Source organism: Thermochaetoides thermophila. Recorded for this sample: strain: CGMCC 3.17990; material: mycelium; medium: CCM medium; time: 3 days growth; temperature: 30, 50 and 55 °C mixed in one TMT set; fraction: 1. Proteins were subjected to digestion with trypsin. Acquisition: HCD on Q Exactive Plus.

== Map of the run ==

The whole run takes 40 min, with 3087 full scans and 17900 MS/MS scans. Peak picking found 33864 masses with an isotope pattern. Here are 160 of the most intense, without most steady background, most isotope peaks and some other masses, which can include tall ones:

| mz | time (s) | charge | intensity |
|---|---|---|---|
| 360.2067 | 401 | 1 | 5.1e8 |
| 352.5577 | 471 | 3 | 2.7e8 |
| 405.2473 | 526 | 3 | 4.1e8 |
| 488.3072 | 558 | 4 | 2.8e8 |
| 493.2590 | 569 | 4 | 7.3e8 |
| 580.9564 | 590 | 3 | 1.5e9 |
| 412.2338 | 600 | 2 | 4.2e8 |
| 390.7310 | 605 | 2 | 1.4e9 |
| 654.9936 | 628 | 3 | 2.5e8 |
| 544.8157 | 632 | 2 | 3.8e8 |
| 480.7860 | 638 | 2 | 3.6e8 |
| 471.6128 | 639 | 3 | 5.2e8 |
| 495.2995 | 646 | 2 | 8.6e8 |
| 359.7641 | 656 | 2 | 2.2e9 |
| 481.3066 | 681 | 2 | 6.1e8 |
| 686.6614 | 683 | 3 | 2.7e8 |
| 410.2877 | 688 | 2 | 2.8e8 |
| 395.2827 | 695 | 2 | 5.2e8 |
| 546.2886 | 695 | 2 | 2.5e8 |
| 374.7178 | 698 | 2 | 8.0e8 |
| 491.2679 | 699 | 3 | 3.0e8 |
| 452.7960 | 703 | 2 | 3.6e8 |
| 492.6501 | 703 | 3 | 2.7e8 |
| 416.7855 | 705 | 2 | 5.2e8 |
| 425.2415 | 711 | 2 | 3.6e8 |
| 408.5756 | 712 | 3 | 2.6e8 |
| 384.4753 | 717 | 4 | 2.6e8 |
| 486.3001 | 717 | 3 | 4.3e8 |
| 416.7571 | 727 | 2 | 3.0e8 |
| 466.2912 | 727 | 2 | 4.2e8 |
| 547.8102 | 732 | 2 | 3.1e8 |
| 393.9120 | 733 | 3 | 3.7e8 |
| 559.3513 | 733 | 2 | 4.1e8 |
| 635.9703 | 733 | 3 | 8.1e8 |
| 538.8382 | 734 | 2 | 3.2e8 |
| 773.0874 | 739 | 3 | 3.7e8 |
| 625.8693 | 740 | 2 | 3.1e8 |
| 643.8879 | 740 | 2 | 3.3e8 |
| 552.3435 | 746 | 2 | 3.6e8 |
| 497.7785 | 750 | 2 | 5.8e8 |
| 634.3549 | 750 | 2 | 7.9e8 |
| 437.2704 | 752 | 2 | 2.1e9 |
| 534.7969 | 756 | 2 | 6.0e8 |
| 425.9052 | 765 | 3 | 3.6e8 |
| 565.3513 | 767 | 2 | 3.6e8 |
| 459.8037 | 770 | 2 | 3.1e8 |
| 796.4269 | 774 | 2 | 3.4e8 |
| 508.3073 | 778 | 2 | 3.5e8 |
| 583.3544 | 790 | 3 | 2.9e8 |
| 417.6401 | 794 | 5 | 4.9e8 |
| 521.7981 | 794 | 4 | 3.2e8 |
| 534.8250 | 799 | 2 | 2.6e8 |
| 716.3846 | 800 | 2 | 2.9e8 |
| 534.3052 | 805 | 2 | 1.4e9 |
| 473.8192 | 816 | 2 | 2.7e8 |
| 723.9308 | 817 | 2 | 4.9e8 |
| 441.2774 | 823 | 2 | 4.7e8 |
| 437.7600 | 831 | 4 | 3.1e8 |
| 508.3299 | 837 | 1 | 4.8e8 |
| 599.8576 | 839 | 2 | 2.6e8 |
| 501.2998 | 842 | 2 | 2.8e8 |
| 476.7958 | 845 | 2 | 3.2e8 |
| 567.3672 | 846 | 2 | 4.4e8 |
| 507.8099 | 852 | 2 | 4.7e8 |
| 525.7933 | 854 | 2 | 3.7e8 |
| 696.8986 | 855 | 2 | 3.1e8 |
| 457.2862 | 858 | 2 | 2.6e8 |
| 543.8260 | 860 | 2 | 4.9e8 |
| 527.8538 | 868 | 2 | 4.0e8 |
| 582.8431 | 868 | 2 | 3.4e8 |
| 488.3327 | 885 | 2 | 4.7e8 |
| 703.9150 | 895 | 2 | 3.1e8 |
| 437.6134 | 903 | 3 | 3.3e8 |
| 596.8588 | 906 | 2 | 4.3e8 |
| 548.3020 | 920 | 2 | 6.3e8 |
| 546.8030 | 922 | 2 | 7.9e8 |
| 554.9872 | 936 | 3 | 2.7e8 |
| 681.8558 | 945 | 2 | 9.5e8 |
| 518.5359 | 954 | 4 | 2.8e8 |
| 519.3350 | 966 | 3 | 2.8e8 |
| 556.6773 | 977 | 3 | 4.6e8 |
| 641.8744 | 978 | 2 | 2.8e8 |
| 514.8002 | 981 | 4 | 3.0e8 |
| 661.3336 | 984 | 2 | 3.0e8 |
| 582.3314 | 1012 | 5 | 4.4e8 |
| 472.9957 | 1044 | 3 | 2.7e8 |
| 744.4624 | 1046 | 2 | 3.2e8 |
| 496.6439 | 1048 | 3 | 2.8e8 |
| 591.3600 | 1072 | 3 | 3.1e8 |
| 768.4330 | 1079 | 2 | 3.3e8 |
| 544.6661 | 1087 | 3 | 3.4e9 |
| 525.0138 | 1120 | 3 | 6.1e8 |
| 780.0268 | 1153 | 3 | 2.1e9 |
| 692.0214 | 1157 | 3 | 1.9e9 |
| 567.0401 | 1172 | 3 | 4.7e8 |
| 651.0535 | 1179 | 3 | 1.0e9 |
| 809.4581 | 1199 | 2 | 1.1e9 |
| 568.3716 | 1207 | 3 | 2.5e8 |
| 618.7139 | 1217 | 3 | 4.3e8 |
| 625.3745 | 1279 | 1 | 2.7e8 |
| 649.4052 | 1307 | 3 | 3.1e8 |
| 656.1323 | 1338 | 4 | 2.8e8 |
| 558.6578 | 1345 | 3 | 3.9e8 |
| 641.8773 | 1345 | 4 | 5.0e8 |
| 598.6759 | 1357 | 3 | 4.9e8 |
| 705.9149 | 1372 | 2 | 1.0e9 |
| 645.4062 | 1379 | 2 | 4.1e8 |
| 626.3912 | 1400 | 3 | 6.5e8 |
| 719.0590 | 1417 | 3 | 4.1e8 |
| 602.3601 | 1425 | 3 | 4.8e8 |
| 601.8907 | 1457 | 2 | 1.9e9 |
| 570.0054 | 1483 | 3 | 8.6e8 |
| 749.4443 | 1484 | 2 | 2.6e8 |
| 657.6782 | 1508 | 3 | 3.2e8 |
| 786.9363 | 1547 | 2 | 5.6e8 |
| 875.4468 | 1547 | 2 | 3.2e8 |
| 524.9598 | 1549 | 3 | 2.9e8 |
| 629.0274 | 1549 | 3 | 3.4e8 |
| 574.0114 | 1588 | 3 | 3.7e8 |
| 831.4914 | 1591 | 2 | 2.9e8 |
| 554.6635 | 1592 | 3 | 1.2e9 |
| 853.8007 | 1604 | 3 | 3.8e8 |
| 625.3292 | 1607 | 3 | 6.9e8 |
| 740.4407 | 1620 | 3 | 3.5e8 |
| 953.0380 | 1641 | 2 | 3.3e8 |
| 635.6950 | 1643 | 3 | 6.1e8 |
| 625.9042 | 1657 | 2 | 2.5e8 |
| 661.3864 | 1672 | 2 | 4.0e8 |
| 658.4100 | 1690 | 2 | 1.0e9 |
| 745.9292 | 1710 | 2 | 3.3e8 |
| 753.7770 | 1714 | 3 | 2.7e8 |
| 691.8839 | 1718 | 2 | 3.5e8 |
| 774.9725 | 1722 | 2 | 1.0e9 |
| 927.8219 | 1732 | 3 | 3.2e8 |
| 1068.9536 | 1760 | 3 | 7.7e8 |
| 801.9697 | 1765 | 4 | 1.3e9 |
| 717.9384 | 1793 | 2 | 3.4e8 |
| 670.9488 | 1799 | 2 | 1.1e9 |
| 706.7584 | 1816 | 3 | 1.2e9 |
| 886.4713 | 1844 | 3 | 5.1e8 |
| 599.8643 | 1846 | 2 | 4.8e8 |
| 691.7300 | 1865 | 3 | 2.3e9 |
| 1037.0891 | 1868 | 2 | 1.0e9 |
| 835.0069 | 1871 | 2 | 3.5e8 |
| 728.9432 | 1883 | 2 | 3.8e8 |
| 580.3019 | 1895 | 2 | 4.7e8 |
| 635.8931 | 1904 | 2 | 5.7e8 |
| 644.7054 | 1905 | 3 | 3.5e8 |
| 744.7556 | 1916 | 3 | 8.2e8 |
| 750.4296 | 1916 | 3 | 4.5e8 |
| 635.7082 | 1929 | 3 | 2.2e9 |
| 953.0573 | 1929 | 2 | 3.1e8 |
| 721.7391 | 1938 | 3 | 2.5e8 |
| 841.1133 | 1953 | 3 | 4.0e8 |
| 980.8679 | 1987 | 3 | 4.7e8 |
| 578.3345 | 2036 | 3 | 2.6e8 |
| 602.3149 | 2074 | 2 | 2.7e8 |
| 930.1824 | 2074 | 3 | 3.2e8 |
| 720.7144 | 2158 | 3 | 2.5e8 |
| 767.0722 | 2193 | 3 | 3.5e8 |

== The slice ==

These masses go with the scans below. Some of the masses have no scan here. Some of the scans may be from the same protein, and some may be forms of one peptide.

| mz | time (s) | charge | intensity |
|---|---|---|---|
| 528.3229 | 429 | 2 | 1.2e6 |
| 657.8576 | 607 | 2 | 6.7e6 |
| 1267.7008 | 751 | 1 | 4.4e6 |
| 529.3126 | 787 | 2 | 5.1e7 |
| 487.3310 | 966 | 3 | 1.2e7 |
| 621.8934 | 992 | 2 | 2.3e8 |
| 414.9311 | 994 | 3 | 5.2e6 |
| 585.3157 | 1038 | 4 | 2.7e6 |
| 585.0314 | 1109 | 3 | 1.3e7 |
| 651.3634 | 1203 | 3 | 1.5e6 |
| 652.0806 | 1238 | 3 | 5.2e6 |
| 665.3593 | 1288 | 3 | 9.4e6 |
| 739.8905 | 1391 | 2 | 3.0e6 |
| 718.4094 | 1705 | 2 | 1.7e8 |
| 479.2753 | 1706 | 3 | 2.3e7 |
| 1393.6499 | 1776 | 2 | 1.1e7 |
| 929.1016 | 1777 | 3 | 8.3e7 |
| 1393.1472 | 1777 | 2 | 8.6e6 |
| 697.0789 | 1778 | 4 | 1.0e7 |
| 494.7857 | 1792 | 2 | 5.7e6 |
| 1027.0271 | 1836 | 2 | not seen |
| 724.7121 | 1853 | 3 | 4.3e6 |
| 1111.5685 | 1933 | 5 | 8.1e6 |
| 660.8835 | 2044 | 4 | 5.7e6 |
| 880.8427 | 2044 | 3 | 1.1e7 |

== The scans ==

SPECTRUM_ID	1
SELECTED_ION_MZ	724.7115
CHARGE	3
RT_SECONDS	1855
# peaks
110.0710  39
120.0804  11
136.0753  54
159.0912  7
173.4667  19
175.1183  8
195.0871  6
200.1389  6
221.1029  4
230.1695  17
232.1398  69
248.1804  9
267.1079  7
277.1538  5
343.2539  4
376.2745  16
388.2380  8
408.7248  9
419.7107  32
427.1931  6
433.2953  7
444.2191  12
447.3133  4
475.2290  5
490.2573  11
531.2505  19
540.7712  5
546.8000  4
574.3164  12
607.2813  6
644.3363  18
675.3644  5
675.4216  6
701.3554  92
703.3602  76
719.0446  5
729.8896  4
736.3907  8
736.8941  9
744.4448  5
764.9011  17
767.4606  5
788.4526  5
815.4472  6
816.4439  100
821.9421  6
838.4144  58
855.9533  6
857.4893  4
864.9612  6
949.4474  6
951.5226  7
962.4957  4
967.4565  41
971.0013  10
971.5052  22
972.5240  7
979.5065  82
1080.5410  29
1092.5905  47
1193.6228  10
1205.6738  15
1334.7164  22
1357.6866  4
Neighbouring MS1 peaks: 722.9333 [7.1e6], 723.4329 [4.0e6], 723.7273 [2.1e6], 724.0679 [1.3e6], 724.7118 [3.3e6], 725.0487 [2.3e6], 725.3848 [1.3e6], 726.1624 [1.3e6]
Fragment matches: y1 175.1183; y2 232.1398; y4 444.2191; y5 531.2505; y6 644.3363; y7 701.3554; y8 838.4144; y8²⁺ 419.7107; y9 967.4565; y10 1080.5410; y10²⁺ 540.7712; y11 1193.6228; b2 388.2380; b3 574.3164; b4 703.3602; b5 816.4439; b6 979.5065; b7 1092.5905; b8 1205.6738; b9 1334.7164; b10²⁺ 736.3907; b11²⁺ 764.9011; b13²⁺ 864.9612; b15²⁺ 971.0013; y4-NH3 427.1931; y9-H2O 949.4474; y9-H2O²⁺ 475.2290; b13-H2O²⁺ 855.9533; a4 675.3644; a5 788.4526; HG internal 195.0871; EH internal 267.1079; LY internal 277.1538; imm. H 110.0710; imm. Y 136.0753; imm. W 159.0912; tag ion 230.1695; b10²⁺ M+1 736.8941; b15²⁺ M+1 971.5052
Plausible peptides: {"[TMT6plex]-SAWELYLLEHGLSPDGR": "almost certain, 99%"}

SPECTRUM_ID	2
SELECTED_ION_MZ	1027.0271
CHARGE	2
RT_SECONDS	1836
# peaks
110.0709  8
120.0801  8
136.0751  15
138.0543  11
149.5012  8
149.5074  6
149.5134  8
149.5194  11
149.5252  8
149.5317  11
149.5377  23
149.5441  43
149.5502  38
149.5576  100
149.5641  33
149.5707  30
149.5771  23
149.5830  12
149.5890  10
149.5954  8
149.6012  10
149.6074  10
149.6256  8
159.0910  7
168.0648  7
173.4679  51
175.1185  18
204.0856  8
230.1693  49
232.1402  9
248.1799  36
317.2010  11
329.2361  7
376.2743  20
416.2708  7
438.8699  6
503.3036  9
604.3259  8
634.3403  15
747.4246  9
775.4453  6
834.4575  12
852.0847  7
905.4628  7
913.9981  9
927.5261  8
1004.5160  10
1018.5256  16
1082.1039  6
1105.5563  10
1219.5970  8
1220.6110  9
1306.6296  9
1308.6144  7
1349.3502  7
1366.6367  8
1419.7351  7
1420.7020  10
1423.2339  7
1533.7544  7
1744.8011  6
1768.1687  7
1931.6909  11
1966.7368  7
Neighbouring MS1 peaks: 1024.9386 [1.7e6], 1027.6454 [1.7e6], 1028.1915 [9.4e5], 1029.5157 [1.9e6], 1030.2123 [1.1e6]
Fragment matches: y1 175.1185; y9 1004.5160; y10 1105.5563; y11 1219.5970; y12 1306.6296; y13 1419.7351; b1 317.2010; b2 416.2708; b3 503.3036; b4 634.3403; b5 747.4246; b6 834.4575; y14-NH3 1533.7544; prec-NH3²⁺ 1018.5256; imm. W 159.0910; tag ion 230.1693; y11 M+1 1220.6110
Plausible peptides: {"[TMT6plex]-SVSMLSNTTAIAEAWSR": "almost certain, 99%"}

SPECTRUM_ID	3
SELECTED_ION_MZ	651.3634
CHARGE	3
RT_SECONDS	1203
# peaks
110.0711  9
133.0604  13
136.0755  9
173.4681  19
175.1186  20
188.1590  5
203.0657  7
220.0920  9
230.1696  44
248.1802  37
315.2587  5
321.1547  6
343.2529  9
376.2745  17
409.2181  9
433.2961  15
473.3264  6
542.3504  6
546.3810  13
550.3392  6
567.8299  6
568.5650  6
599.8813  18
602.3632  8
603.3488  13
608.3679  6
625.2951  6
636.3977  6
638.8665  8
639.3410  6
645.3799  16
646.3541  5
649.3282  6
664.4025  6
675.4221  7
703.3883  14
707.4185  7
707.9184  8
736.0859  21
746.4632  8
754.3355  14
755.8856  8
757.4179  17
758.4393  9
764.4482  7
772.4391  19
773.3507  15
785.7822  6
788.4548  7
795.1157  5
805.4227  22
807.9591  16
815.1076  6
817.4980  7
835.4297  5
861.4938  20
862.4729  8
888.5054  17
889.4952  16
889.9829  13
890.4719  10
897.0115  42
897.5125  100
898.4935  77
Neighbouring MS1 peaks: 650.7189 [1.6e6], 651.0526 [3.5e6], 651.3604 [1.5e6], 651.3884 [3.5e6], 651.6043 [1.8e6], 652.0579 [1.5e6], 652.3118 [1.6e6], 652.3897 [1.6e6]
Fragment matches: y1 175.1186; y3 409.2181; y5 625.2951; y6 754.3355; y11²⁺ 755.8856; y12²⁺ 805.4227; b1 343.2529; b7²⁺ 599.8813; b8²⁺ 664.4025; b9²⁺ 707.9184; b10²⁺ 772.4391; b11²⁺ 807.9591; b12²⁺ 889.4952; y2-NH3 321.1547; a1 315.2587; imm. Y 136.0755; tag ion 230.1696
Plausible peptides: {"[TMT6plex]-IVGNLK[TMT6plex]DESEAYR": "more likely than not, 80%"}

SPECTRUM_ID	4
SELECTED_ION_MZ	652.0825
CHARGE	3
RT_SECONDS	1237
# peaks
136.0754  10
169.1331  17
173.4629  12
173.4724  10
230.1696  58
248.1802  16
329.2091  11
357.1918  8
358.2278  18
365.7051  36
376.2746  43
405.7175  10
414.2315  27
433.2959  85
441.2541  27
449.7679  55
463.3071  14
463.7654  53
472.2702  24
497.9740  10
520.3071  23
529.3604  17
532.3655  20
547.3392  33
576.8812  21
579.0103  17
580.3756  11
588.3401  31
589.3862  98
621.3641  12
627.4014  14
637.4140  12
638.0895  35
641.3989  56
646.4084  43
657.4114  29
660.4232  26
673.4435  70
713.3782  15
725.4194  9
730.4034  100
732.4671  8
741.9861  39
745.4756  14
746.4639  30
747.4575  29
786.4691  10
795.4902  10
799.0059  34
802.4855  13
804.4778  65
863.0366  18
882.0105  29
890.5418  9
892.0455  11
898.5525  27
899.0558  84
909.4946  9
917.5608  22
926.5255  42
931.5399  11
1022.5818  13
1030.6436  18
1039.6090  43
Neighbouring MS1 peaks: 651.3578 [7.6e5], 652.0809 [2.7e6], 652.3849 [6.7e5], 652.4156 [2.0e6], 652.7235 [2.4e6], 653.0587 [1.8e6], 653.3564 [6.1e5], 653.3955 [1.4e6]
Fragment matches: y1 376.2746; y2 463.3071; y4 673.4435; y5 802.4855; y6²⁺ 580.3756; y9²⁺ 741.9861; y10²⁺ 799.0059; b1 358.2278; b2 472.2702; b5 795.4902; b6²⁺ 576.8812; b7²⁺ 641.3989; b9²⁺ 746.4639; prec-NH3³⁺ 646.4084; tag ion 230.1696
Plausible peptides: {"[TMT6plex]-QNPLLK[TMT6plex]EPLSK[TMT6plex]": "almost certain, 99%"}

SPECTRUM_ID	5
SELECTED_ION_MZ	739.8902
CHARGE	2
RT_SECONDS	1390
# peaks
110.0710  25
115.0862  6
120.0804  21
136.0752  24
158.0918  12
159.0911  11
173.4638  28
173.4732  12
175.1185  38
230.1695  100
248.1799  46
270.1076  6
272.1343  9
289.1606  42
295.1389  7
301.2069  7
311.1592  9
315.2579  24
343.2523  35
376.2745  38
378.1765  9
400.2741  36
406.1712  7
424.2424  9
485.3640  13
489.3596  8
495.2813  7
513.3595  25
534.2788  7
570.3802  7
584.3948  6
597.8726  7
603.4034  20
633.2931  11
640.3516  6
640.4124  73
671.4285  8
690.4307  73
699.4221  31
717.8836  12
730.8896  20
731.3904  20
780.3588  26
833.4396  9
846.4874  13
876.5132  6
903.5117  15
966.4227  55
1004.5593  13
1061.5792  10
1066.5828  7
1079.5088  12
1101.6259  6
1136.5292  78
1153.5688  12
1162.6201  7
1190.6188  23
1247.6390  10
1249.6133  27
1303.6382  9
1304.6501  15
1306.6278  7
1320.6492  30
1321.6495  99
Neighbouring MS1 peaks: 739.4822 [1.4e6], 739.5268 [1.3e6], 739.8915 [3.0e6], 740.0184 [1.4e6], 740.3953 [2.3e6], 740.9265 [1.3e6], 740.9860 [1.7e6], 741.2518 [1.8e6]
Fragment matches: y1 175.1185; y3 289.1606; y7 633.2931; y8 780.3588; y10 966.4227; y11 1079.5088; y12 1136.5292; b1 343.2523; b2 400.2741; b3 513.3595; b4 570.3802; b5 699.4221; b6 846.4874; b7 903.5117; b8 1004.5593; b9 1061.5792; b10 1190.6188; b11 1247.6390; y1-NH3 158.0918; y3-NH3 272.1343; a1 315.2579; a3 485.3640; a5 671.4285; a10 1162.6201; prec-H2O²⁺ 730.8896; imm. F 120.0804; tag ion 230.1695; prec-H2O²⁺ M+1 731.3904
Plausible peptides: {"[TMT6plex]-LGIGEFGTGEGGR": "almost certain, 99%"}

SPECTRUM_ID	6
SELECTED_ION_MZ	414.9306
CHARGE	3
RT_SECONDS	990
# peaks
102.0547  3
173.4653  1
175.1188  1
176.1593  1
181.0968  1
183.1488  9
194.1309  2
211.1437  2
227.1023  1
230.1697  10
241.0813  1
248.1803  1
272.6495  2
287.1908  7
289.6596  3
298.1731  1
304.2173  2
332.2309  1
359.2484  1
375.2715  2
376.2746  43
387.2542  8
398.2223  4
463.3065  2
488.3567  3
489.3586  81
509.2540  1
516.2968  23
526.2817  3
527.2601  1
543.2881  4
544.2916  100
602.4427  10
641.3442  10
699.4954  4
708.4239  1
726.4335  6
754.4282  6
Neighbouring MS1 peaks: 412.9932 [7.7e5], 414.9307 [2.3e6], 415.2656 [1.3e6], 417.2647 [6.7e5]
Fragment matches: y1 376.2746; y2 489.3586; y3 602.4427; y4 699.4954; b1 287.1908; b3 544.2916; b4 641.3442; b5 754.4282; y1-NH3 359.2484; b2-NH3 398.2223; b3-H2O 526.2817; b3-NH3 527.2601; a2 387.2542; a3 516.2968; a5 726.4335; PI-CO internal 183.1488; PI internal 211.1437; EP internal 227.1023; imm. E 102.0547; tag ion 230.1697
Plausible peptides: {"[TMT6plex]-GQEPILK[TMT6plex]": "almost certain, 99%"}

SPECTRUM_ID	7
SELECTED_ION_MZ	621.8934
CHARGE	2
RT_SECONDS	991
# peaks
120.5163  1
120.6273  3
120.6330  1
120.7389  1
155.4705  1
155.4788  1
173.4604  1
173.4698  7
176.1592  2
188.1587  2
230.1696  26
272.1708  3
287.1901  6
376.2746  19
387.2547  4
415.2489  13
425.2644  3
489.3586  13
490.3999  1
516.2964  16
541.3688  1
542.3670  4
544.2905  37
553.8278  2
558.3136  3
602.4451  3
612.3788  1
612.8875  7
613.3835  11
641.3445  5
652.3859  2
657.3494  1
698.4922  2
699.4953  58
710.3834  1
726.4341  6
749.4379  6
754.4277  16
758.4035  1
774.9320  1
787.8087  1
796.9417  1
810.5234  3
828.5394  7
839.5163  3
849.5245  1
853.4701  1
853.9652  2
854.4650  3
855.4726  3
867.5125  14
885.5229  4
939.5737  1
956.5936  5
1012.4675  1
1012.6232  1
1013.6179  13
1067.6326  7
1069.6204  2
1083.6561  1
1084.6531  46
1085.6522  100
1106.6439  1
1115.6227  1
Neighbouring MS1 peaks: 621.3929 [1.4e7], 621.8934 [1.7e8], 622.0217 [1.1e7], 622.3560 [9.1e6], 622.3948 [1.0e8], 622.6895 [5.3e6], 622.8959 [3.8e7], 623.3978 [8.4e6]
Same neutral mass as scan 6, at another charge and at about the same time. Shared peaks include that scan's b1, b3, b4, b5, y1, y2, y3 and y4.
Fragment matches: y1 376.2746; y2 489.3586; y3 602.4451; y4 699.4953; y5 828.5394; y6 956.5936; b1 287.1901; b2 415.2489; b3 544.2905; b4 641.3445; b5 754.4277; b6 867.5125; y5-H2O 810.5234; y6-NH3 939.5737; a2 387.2547; a3 516.2964; a5 726.4341; a6 839.5163; prec-H2O²⁺ 612.8875; prec-NH3²⁺ 613.3835; tag ion 230.1696
Plausible peptides: {"[TMT6plex]-GQEPILK[TMT6plex]": "almost certain, 99%"}
Looks chimeric with: [TMT6plex]-FK[TMT6plex]DEHPFEK[TMT6plex] (3+, m/z 622.02): y3 652.3859; y4 749.4379; b3 849.5245; b5 1115.6227

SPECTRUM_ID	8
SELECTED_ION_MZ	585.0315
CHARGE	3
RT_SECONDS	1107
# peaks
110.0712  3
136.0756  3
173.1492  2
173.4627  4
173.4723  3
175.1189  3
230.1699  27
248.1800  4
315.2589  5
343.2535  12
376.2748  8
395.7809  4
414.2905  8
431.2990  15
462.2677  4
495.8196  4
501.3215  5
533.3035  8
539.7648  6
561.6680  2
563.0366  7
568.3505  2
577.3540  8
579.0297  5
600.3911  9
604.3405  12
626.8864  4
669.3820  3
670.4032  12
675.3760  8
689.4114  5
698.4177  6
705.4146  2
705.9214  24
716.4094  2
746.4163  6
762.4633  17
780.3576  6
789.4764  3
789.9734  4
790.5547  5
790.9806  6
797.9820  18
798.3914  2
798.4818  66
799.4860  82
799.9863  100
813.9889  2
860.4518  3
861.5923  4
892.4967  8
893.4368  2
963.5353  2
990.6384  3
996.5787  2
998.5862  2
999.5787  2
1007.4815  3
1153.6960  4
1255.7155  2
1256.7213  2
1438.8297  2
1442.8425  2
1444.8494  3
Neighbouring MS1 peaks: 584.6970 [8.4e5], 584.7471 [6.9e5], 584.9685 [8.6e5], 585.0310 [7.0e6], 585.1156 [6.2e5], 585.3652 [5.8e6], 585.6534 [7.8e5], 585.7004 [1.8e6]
Fragment matches: y1 376.2748; y3 790.5547; y3²⁺ 395.7809; y4 861.5923; y4²⁺ 431.2990; y5 990.6384; y5²⁺ 495.8196; y6 1153.6960; y6²⁺ 577.3540; y7²⁺ 626.8864; y8²⁺ 670.4032; y9²⁺ 705.9214; b1 343.2535; b2 414.2905; b3 501.3215; b4 600.3911; b6 892.4967; b7 963.5353; b9²⁺ 689.4114; y6-H2O²⁺ 568.3505; a1 315.2589; prec-H2O³⁺ 579.0297; imm. Y 136.0756; tag ion 230.1699
Plausible peptides: {"[TMT6plex]-LASVYEAGK[TMT6plex]K[TMT6plex]": "almost certain, 99%"}

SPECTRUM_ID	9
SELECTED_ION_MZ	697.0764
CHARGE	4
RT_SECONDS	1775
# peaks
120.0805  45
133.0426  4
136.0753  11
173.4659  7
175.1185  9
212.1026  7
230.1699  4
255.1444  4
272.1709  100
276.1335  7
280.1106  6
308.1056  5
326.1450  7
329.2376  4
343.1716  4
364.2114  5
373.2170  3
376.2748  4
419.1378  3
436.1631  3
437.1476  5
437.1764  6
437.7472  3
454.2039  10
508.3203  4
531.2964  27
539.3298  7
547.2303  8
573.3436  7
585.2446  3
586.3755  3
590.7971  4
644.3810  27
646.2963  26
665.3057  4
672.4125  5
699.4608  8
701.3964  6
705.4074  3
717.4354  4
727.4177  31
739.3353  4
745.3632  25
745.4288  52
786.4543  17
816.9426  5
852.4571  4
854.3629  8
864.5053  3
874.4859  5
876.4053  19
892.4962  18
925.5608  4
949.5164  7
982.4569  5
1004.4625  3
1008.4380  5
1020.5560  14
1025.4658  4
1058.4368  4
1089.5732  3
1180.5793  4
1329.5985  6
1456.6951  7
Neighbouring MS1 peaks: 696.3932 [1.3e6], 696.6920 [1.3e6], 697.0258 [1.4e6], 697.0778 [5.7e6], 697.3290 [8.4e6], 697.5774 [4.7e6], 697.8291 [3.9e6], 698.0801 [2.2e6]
Fragment matches: y1 175.1185; y2 272.1709; y4 547.2303; y5 646.2963; y6 745.3632; y7 876.4053; y8 1004.4625; y11 1329.5985; y11²⁺ 665.3057; b1 329.2376; b3 531.2964; b4 644.3810; b5 745.4288; b6 892.4962; b7 1020.5560; b8 1180.5793; b10 1456.6951; y2-NH3 255.1444; b5-H2O 727.4177; b6-H2O 874.4859; a5 717.4354; a6 864.5053; PN internal 212.1026; FQ internal 276.1335; C[Carbamidomethyl]F-CO internal 280.1106; C[Carbamidomethyl]F internal 308.1056; PNN internal 326.1450; C[Carbamidomethyl]FE-H2O internal 419.1378; FQC[Carbamidomethyl] internal 436.1631; C[Carbamidomethyl]FE internal 437.1476; PNNQ internal 454.2039; PNNQM internal 585.2446; imm. F 120.0805; imm. C(cam) 133.0426; tag ion 230.1699
Plausible peptides: {"[TMT6plex]-VSDLTFQC[Carbamidomethyl]FEPNNQMVVC[Carbamidomethyl]DPR": "almost certain, 99%"}

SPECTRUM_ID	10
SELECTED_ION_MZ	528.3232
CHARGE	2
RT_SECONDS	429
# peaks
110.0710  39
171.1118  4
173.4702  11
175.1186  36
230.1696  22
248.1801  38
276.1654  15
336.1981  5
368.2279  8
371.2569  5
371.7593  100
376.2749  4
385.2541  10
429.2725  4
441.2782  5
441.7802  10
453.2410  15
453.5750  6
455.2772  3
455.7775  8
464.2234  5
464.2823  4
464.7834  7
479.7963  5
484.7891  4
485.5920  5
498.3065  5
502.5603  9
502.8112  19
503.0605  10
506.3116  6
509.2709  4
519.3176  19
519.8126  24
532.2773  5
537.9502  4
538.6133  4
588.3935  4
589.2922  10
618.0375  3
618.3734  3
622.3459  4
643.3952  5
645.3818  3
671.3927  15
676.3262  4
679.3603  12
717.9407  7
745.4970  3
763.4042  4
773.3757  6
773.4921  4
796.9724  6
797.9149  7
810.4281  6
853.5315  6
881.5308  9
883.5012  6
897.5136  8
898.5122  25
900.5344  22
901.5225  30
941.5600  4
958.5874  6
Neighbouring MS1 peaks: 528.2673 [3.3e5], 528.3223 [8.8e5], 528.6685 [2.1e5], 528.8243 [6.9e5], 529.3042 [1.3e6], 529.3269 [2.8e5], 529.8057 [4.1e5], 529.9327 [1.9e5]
Fragment matches: nothing assigned
Plausible peptides: no confident match

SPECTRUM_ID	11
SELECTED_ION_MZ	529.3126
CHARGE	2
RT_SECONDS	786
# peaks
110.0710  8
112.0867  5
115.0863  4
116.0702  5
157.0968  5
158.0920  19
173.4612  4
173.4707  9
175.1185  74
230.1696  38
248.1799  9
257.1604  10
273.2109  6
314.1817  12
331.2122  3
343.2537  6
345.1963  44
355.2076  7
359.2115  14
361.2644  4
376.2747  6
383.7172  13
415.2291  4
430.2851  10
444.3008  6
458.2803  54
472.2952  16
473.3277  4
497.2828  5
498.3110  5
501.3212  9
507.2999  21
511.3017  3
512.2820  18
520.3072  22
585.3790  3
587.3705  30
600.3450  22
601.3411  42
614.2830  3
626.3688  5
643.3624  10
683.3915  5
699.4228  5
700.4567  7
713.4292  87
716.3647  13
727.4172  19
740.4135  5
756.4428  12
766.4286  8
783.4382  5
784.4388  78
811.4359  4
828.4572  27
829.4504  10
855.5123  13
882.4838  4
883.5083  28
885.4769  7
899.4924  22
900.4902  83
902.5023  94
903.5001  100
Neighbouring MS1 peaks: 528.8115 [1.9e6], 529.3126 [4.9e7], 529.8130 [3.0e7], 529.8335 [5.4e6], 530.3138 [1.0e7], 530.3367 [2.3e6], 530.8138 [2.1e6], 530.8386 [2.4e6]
Fragment matches: y1 175.1185; y3 331.2122; y6 600.3450; y7 713.4292; b1 345.1963; b2 458.2803; b4 626.3688; b5 727.4172; b6 784.4388; b7 883.5083; y1-NH3 158.0920; y2-NH3 257.1604; y3-NH3 314.1817; y4-NH3 415.2291; y5-NH3 512.2820; b3-H2O 511.3017; b6-H2O 766.4286; a2 430.2851; a3 501.3212; a5 699.4228; a6 756.4428; a7 855.5123; prec-H2O²⁺ 520.3072; GV internal 157.0968; imm. R-NH3 112.0867; tag ion 230.1696
Plausible peptides: {"[TMT6plex]-DLAPTGVR": "almost certain, 99%"}

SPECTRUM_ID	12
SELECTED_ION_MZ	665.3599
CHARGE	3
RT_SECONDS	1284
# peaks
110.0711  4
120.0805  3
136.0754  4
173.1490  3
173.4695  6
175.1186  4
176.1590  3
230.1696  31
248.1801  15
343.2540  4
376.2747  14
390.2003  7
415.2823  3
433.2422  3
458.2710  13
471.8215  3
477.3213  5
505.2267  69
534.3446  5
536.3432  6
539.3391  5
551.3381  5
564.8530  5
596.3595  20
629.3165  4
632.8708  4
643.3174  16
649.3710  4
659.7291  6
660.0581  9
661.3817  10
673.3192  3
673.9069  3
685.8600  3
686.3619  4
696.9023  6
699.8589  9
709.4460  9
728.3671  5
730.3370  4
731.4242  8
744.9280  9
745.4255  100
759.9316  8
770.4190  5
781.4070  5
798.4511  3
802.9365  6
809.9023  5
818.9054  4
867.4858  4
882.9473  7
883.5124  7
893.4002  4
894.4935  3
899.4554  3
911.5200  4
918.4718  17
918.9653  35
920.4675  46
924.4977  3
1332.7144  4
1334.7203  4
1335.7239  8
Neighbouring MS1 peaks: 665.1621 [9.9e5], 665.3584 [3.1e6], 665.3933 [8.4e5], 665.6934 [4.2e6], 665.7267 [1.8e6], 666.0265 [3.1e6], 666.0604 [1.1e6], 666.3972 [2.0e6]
Fragment matches: nothing assigned
Plausible peptides: unassigned

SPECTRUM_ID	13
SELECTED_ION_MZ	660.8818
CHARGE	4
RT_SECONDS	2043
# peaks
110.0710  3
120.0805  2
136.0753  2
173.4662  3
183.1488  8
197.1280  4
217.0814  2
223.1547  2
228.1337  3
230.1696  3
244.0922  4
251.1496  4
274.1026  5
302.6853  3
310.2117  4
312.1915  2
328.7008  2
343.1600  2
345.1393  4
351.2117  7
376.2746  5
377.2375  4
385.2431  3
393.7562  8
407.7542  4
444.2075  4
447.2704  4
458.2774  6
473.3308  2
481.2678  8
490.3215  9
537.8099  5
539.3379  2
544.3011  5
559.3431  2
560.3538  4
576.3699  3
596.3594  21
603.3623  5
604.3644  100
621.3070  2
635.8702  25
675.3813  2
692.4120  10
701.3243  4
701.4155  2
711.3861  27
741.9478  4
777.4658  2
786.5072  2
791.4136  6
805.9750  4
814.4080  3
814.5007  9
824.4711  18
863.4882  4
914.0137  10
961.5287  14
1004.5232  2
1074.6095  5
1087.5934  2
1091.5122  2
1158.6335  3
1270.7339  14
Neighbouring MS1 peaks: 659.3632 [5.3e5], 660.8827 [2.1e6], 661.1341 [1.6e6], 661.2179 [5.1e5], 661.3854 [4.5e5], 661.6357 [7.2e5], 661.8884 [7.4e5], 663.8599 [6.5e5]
Fragment matches: y1 376.2746; y2 539.3379; y3 596.3594; y4 711.3861; y5 824.4711; y6 961.5287; y6²⁺ 481.2678; y7 1074.6095; y7²⁺ 537.8099; y9 1270.7339; y9²⁺ 635.8702; y10²⁺ 692.4120; y11²⁺ 741.9478; y12²⁺ 777.4658; y13²⁺ 805.9750; y14²⁺ 863.4882; y15²⁺ 914.0137; b1 377.2375; b2 490.3215; b3 604.3644; b4 701.4155; b5 814.5007; b8 1087.5934; b9 1158.6335; a3 576.3699; a5 786.5072; PV internal 197.1280; TD internal 217.0814; LH-CO internal 223.1547; LN internal 228.1337; DGA internal 244.0922; LH internal 251.1496; TDG internal 274.1026; VLP internal 310.2117; PIT internal 312.1915; DGAV internal 343.1600; TDGA internal 345.1393; PVLH internal 447.2704; PVLHL internal 560.3538; PVLHLN[Deamidated] internal 675.3813; imm. H 110.0710; imm. F 120.0805; imm. Y 136.0753; tag ion 230.1696
Plausible peptides: {"[TMT6plex]-FLNPITDGAVLPVLHLN[Deamidated]GYK[TMT6plex]": "almost certain, 99%"}

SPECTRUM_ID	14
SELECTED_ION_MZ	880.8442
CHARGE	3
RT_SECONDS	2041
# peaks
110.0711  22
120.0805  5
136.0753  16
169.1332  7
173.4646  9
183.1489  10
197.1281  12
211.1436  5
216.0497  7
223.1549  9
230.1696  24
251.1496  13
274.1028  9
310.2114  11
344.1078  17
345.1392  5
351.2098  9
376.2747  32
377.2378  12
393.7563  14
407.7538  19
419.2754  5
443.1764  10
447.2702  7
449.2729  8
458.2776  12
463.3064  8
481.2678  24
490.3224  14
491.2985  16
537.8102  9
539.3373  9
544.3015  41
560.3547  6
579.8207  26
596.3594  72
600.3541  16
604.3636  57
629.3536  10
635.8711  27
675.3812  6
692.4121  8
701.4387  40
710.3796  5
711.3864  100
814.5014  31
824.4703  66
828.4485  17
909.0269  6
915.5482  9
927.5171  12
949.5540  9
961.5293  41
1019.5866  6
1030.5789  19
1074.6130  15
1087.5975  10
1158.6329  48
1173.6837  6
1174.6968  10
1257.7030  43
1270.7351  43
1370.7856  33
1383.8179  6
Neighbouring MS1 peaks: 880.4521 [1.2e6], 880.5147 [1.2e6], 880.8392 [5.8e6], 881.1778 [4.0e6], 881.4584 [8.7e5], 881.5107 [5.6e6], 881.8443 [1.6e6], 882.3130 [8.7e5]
Same neutral mass as scan 13, at another charge and at about the same time. Recurring here: scan 13's y5, y6, y6²⁺, y7, y7²⁺, y9, y9²⁺ and y10²⁺.
Fragment matches: y1 376.2747; y2 539.3373; y3 596.3594; y4 711.3864; y5 824.4703; y6 961.5293; y6²⁺ 481.2678; y7 1074.6130; y7²⁺ 537.8102; y8 1173.6837; y9 1270.7351; y9²⁺ 635.8711; y10 1383.8179; y10²⁺ 692.4121; b1 377.2378; b2 490.3224; b3 604.3636; b5 814.5014; b6 915.5482; b7 1030.5789; b8 1087.5975; b9 1158.6329; b10 1257.7030; b11 1370.7856; b15²⁺ 909.0269; PV-CO internal 169.1332; PI-CO internal 183.1489; PV internal 197.1281; PI internal 211.1436; LH-CO internal 223.1549; LH internal 251.1496; TDG internal 274.1028; VLP internal 310.2114; TDGA internal 345.1392; PVLH internal 447.2702; PVLHL internal 560.3547; PVLHLN[Deamidated] internal 675.3812; imm. H 110.0711; imm. F 120.0805; imm. Y 136.0753; tag ion 230.1696
Plausible peptides: {"[TMT6plex]-FLNPITDGAVLPVLHLN[Deamidated]GYK[TMT6plex]": "almost certain, 99%"}

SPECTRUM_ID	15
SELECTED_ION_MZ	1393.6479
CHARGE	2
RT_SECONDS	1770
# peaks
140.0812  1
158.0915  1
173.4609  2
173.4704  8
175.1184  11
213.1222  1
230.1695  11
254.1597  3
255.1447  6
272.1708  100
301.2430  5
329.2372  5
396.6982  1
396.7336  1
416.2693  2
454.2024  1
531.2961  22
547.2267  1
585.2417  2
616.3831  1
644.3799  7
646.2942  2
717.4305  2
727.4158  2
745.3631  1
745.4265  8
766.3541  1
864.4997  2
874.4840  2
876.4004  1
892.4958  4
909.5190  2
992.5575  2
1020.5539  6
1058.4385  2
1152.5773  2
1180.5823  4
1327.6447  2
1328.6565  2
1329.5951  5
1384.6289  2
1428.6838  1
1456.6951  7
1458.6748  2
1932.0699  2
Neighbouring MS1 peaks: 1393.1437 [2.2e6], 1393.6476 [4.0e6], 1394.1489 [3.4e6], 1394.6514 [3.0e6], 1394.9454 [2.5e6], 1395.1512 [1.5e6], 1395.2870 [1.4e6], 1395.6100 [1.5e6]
Fragment matches: y1 175.1184; y2 272.1708; y4 547.2267; y5 646.2942; y6 745.3631; y7 876.4004; y11 1329.5951; b1 329.2372; b2 416.2693; b3 531.2961; b4 644.3799; b5 745.4265; b6 892.4958; b7 1020.5539; b8 1180.5823; b9 1327.6447; b10 1456.6951; y1-NH3 158.0915; y2-H2O 254.1597; y2-NH3 255.1447; b5-H2O 727.4158; b6-H2O 874.4840; a1 301.2430; a4 616.3831; a5 717.4305; a6 864.4997; a7 992.5575; prec-NH3²⁺ 1384.6289; PNNQ internal 454.2024; PNNQM internal 585.2417; tag ion 230.1695; b9 M+1 1328.6565
Plausible peptides: {"[TMT6plex]-VSDLTFQC[Carbamidomethyl]FEPNNQMVVC[Carbamidomethyl]DPR at M+1": "almost certain, 99%"}

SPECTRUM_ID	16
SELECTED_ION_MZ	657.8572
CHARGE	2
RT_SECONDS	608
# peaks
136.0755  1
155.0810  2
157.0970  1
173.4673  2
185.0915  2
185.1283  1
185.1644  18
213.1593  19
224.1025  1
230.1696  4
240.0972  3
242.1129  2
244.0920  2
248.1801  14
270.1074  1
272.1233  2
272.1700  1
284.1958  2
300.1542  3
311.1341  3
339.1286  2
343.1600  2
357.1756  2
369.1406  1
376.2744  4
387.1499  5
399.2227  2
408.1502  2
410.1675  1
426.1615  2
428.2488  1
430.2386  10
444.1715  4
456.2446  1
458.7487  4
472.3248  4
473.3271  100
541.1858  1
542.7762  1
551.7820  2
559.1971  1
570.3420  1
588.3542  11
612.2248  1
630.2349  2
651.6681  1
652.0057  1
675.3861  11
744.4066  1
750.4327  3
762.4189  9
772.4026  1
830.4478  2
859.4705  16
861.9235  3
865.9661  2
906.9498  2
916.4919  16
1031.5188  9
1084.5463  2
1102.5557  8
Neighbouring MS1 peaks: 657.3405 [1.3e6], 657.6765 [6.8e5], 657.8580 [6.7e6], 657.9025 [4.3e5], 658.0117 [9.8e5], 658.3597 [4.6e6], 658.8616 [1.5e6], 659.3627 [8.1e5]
Fragment matches: y1 376.2744; y2 473.3271; y3 588.3542; y4 675.3861; y5 762.4189; y6 859.4705; y6²⁺ 430.2386; y7 916.4919; y7²⁺ 458.7487; y8 1031.5188; y9 1102.5557; y9²⁺ 551.7820; b2 213.1593; b3 284.1958; b4 399.2227; b5 456.2446; y3-H2O 570.3420; y5-H2O 744.4066; y9-H2O 1084.5463; y9-H2O²⁺ 542.7762; a2 185.1644; a5 428.2488; GP internal 155.0810; PS-CO internal 157.0970; PS internal 185.0915; LA internal 185.1283; GPS-H2O internal 224.1025; GPS internal 242.1129; ADG internal 244.0920; DGP internal 270.1074; PSS internal 272.1233; LAD internal 300.1542; LADG internal 357.1756; PSSD internal 387.1499; tag ion 230.1696
Plausible peptides: {"VLADGPSSDPK[TMT6plex]": "almost certain, 99%"}

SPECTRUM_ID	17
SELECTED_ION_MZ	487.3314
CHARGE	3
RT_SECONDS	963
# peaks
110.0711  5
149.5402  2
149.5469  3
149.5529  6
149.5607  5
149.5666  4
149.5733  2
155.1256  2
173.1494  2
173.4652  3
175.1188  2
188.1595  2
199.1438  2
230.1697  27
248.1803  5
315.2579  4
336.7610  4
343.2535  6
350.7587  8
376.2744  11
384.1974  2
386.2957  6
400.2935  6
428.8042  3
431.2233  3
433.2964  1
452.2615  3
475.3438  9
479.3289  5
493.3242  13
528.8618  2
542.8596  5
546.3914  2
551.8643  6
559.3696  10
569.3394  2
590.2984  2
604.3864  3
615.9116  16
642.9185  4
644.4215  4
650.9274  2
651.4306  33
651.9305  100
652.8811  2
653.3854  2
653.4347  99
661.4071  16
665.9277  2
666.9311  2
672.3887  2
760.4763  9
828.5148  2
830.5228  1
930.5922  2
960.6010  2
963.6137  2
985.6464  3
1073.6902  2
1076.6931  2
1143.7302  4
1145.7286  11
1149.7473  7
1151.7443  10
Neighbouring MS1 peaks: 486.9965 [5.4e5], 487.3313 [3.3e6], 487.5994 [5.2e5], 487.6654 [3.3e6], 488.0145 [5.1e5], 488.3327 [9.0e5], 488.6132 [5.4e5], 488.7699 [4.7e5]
Fragment matches: y1 376.2744; y2 475.3438; y3 604.3864; y4 661.4071; y5 760.4763; y6²⁺ 559.3696; b1 343.2535; b2²⁺ 350.7587; b3²⁺ 400.2935; b4²⁺ 428.8042; b5 985.6464; b5²⁺ 493.3242; b6²⁺ 542.8596; a1 315.2579; tag ion 230.1697
Plausible peptides: {"[TMT6plex]-LK[TMT6plex]VGEVK[TMT6plex]": "almost certain, 99%"}

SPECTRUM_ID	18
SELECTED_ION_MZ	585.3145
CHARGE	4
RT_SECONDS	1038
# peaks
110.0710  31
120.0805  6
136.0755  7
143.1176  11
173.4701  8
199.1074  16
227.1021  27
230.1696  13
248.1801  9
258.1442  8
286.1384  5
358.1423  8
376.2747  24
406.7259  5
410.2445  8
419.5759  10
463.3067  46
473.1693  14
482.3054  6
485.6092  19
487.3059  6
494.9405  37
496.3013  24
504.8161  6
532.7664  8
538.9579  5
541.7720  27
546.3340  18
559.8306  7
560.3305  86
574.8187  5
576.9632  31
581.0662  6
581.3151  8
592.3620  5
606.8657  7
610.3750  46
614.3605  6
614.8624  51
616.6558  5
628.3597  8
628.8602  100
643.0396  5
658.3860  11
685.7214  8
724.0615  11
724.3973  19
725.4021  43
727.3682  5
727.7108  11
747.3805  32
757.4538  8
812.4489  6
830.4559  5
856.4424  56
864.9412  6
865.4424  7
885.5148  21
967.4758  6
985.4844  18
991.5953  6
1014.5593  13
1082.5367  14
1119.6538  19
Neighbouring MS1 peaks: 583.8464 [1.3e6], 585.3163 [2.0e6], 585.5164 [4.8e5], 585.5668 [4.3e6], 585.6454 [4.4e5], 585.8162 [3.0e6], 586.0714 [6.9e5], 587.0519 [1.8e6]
Fragment matches: y1 376.2747; y2 463.3067; y3 610.3750; y4 725.4021; y5 856.4424; y6 985.4844; y7 1082.5367; y7²⁺ 541.7720; b4 991.5953; b4²⁺ 496.3013; b5 1119.6538; b5²⁺ 560.3305; b6²⁺ 628.8602; b6³⁺ 419.5759; b8³⁺ 494.9405; b10²⁺ 864.9412; b10³⁺ 576.9632; y3-H2O 592.3620; y6-H2O 967.4758; y7-H2O²⁺ 532.7664; PE-CO internal 199.1074; PE internal 227.1021; PEM internal 358.1423; PEMD internal 473.1693; imm. H 110.0710; imm. F 120.0805; tag ion 230.1696; b10²⁺ M+1 865.4424
Plausible peptides: {"[TMT6plex]-K[TMT6plex]FQEQHPEMDFSK[TMT6plex]": "almost certain, 99%"}

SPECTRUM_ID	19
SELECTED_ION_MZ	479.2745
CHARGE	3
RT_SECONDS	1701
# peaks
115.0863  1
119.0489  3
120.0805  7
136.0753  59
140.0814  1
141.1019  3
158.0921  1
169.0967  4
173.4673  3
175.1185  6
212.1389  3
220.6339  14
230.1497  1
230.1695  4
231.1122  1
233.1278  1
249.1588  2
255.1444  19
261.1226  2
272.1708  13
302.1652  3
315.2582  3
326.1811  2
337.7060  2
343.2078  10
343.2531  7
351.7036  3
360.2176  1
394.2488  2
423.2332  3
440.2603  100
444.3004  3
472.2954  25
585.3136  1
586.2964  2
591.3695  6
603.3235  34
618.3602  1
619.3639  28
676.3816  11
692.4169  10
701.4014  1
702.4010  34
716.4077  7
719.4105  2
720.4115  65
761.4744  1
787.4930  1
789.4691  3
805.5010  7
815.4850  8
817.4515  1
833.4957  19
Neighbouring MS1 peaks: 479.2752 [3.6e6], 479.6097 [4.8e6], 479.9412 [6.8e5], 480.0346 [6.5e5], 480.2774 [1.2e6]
Fragment matches: y1 175.1185; y2 272.1708; y3 343.2078; y4 440.2603; y4²⁺ 220.6339; y5 603.3235; y5²⁺ 302.1652; y6 716.4077; y7 817.4515; b1 343.2531; b2 472.2954; b3 619.3639; b4 720.4115; b5 833.4957; y1-NH3 158.0921; y2-NH3 255.1444; y3-NH3 326.1811; y4-NH3 423.2332; y5-NH3 586.2964; b4-H2O 702.4010; b5-H2O 815.4850; a1 315.2582; a2 444.3004; a3 591.3695; a4 692.4169; a5 805.5010; PA-CO internal 141.1019; PA internal 169.0967; YP-CO internal 233.1278; YP internal 261.1226; imm. F 120.0805; imm. Y 136.0753; tag ion 230.1695
Plausible peptides: {"[TMT6plex]-LEFTIYPAPR": "almost certain, 99%"}

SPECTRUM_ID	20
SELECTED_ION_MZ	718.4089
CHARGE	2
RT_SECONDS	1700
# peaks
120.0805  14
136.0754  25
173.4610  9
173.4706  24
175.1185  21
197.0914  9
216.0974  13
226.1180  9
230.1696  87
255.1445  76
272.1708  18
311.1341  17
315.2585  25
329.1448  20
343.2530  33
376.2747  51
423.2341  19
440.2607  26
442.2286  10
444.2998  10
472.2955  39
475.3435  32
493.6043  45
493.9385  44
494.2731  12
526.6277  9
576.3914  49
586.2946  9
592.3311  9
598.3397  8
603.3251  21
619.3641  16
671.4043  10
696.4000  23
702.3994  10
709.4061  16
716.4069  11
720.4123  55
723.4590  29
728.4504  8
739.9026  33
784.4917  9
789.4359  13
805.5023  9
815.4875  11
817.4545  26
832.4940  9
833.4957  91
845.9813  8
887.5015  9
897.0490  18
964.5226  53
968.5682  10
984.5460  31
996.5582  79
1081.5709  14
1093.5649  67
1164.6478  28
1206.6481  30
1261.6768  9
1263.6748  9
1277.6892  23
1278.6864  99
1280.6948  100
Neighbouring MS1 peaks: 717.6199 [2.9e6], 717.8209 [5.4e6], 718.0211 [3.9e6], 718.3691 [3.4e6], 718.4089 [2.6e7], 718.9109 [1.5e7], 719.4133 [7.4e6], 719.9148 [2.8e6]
The same neutral mass as scan 19, at another charge and at about the same time. Shared peaks include that scan's b4, b5, y1, y2, y4, y5, y6 and y7.
Fragment matches: y1 175.1185; y2 272.1708; y4 440.2607; y5 603.3251; y6 716.4069; y7 817.4545; y8 964.5226; y9 1093.5649; b1 343.2530; b2 472.2955; b3 619.3641; b4 720.4123; b5 833.4957; b6 996.5582; b8 1164.6478; y2-NH3 255.1445; y4-NH3 423.2341; y5-NH3 586.2946; b4-H2O 702.3994; b5-H2O 815.4875; a1 315.2585; a2 444.2998; a5 805.5023; a6 968.5682; prec-H2O²⁺ 709.4061; imm. F 120.0805; imm. Y 136.0754; tag ion 230.1696
Plausible peptides: {"[TMT6plex]-LEFTIYPAPR": "almost certain, 99%"}

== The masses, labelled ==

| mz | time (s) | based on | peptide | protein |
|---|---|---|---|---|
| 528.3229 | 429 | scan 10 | unlabelled | - |
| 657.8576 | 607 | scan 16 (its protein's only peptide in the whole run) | VLADGPSSDPK[TMT6plex] | 60S ribosomal protein L14-like protein (G0S1R0) (rests on one peptide) |
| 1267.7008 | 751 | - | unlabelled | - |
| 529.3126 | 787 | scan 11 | [TMT6plex]-DLAPTGVR | Phosphoketolase-like protein (G0S2H5) |
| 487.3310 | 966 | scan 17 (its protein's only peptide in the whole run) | [TMT6plex]-LK[TMT6plex]VGEVK[TMT6plex] | Putative cytochrome b5 protein (G0SDH6) (rests on one peptide) |
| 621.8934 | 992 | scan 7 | [TMT6plex]-GQEPILK[TMT6plex] | Nuclear movement protein nudC (G0SF47) |
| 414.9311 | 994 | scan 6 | [TMT6plex]-GQEPILK[TMT6plex] | Nuclear movement protein nudC (G0SF47) |
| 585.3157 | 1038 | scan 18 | [TMT6plex]-K[TMT6plex]FQEQHPEMDFSK[TMT6plex] | Nuclear movement protein nudC (G0SF47) |
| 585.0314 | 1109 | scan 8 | [TMT6plex]-LASVYEAGK[TMT6plex]K[TMT6plex] | Phosphoketolase-like protein (G0S2H5) |
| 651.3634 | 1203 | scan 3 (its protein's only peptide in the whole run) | [TMT6plex]-IVGNLK[TMT6plex]DESEAYR (uncertain) | TOG domain-containing protein (G0RZM7), if the peptide is right (rests on one peptide) |
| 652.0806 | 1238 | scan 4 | [TMT6plex]-QNPLLK[TMT6plex]EPLSK[TMT6plex] | Phosphoketolase-like protein (G0S2H5) |
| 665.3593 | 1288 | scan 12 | unlabelled | - |
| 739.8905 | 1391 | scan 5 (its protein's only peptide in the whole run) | [TMT6plex]-LGIGEFGTGEGGR | RNA polymerase II-associated protein RBA50 (G0S2H9) (rests on one peptide) |
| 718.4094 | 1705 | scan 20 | [TMT6plex]-LEFTIYPAPR | Tubulin alpha chain (G0SHT4) |
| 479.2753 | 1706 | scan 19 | [TMT6plex]-LEFTIYPAPR | Tubulin alpha chain (G0SHT4) |
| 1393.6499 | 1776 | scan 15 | [TMT6plex]-VSDLTFQC[Carbamidomethyl]FEPNNQMVVC[Carbamidomethyl]DPR at M+1 | Tubulin alpha chain (G0SHT4) |
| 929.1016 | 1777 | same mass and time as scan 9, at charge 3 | [TMT6plex]-VSDLTFQC[Carbamidomethyl]FEPNNQMVVC[Carbamidomethyl]DPR | Tubulin alpha chain (G0SHT4) |
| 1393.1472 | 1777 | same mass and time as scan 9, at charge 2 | [TMT6plex]-VSDLTFQC[Carbamidomethyl]FEPNNQMVVC[Carbamidomethyl]DPR | Tubulin alpha chain (G0SHT4) |
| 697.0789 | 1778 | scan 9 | [TMT6plex]-VSDLTFQC[Carbamidomethyl]FEPNNQMVVC[Carbamidomethyl]DPR | Tubulin alpha chain (G0SHT4) |
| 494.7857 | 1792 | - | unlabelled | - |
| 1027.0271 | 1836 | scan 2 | [TMT6plex]-SVSMLSNTTAIAEAWSR | Tubulin alpha chain (G0SHT4) |
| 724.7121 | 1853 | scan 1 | [TMT6plex]-SAWELYLLEHGLSPDGR | Tubulin alpha chain (G0SHT4) |
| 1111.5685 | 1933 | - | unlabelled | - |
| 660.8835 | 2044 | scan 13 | [TMT6plex]-FLNPITDGAVLPVLHLN[Deamidated]GYK[TMT6plex] | Phosphoketolase-like protein (G0S2H5) |
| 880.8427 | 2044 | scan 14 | [TMT6plex]-FLNPITDGAVLPVLHLN[Deamidated]GYK[TMT6plex] | Phosphoketolase-like protein (G0S2H5) |

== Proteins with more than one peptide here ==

- Scans 1, 2, 9, 15, 19 and 20: 4 peptides of Tubulin alpha chain (CTHT_0073290, G0SHT4, Chaetomium thermophilum). These scans cover residues 20-36, 168-177, 289-309 and 380-396 of its 454 residues.
- Scans 4, 8, 11, 13 and 14: 4 peptides of Phosphoketolase-like protein (CTHT_0017250, G0S2H5, Chaetomium thermophilum). These scans cover residues 55-65, 210-229, 369-376 and 447-456 of its 829 residues.
- Scans 6, 7 and 18: 2 peptides of Nuclear movement protein nudC (CTHT_0060780, G0SF47, Chaetomium thermophilum). These scans cover residues 89-95 and 196-208 of its 212 residues.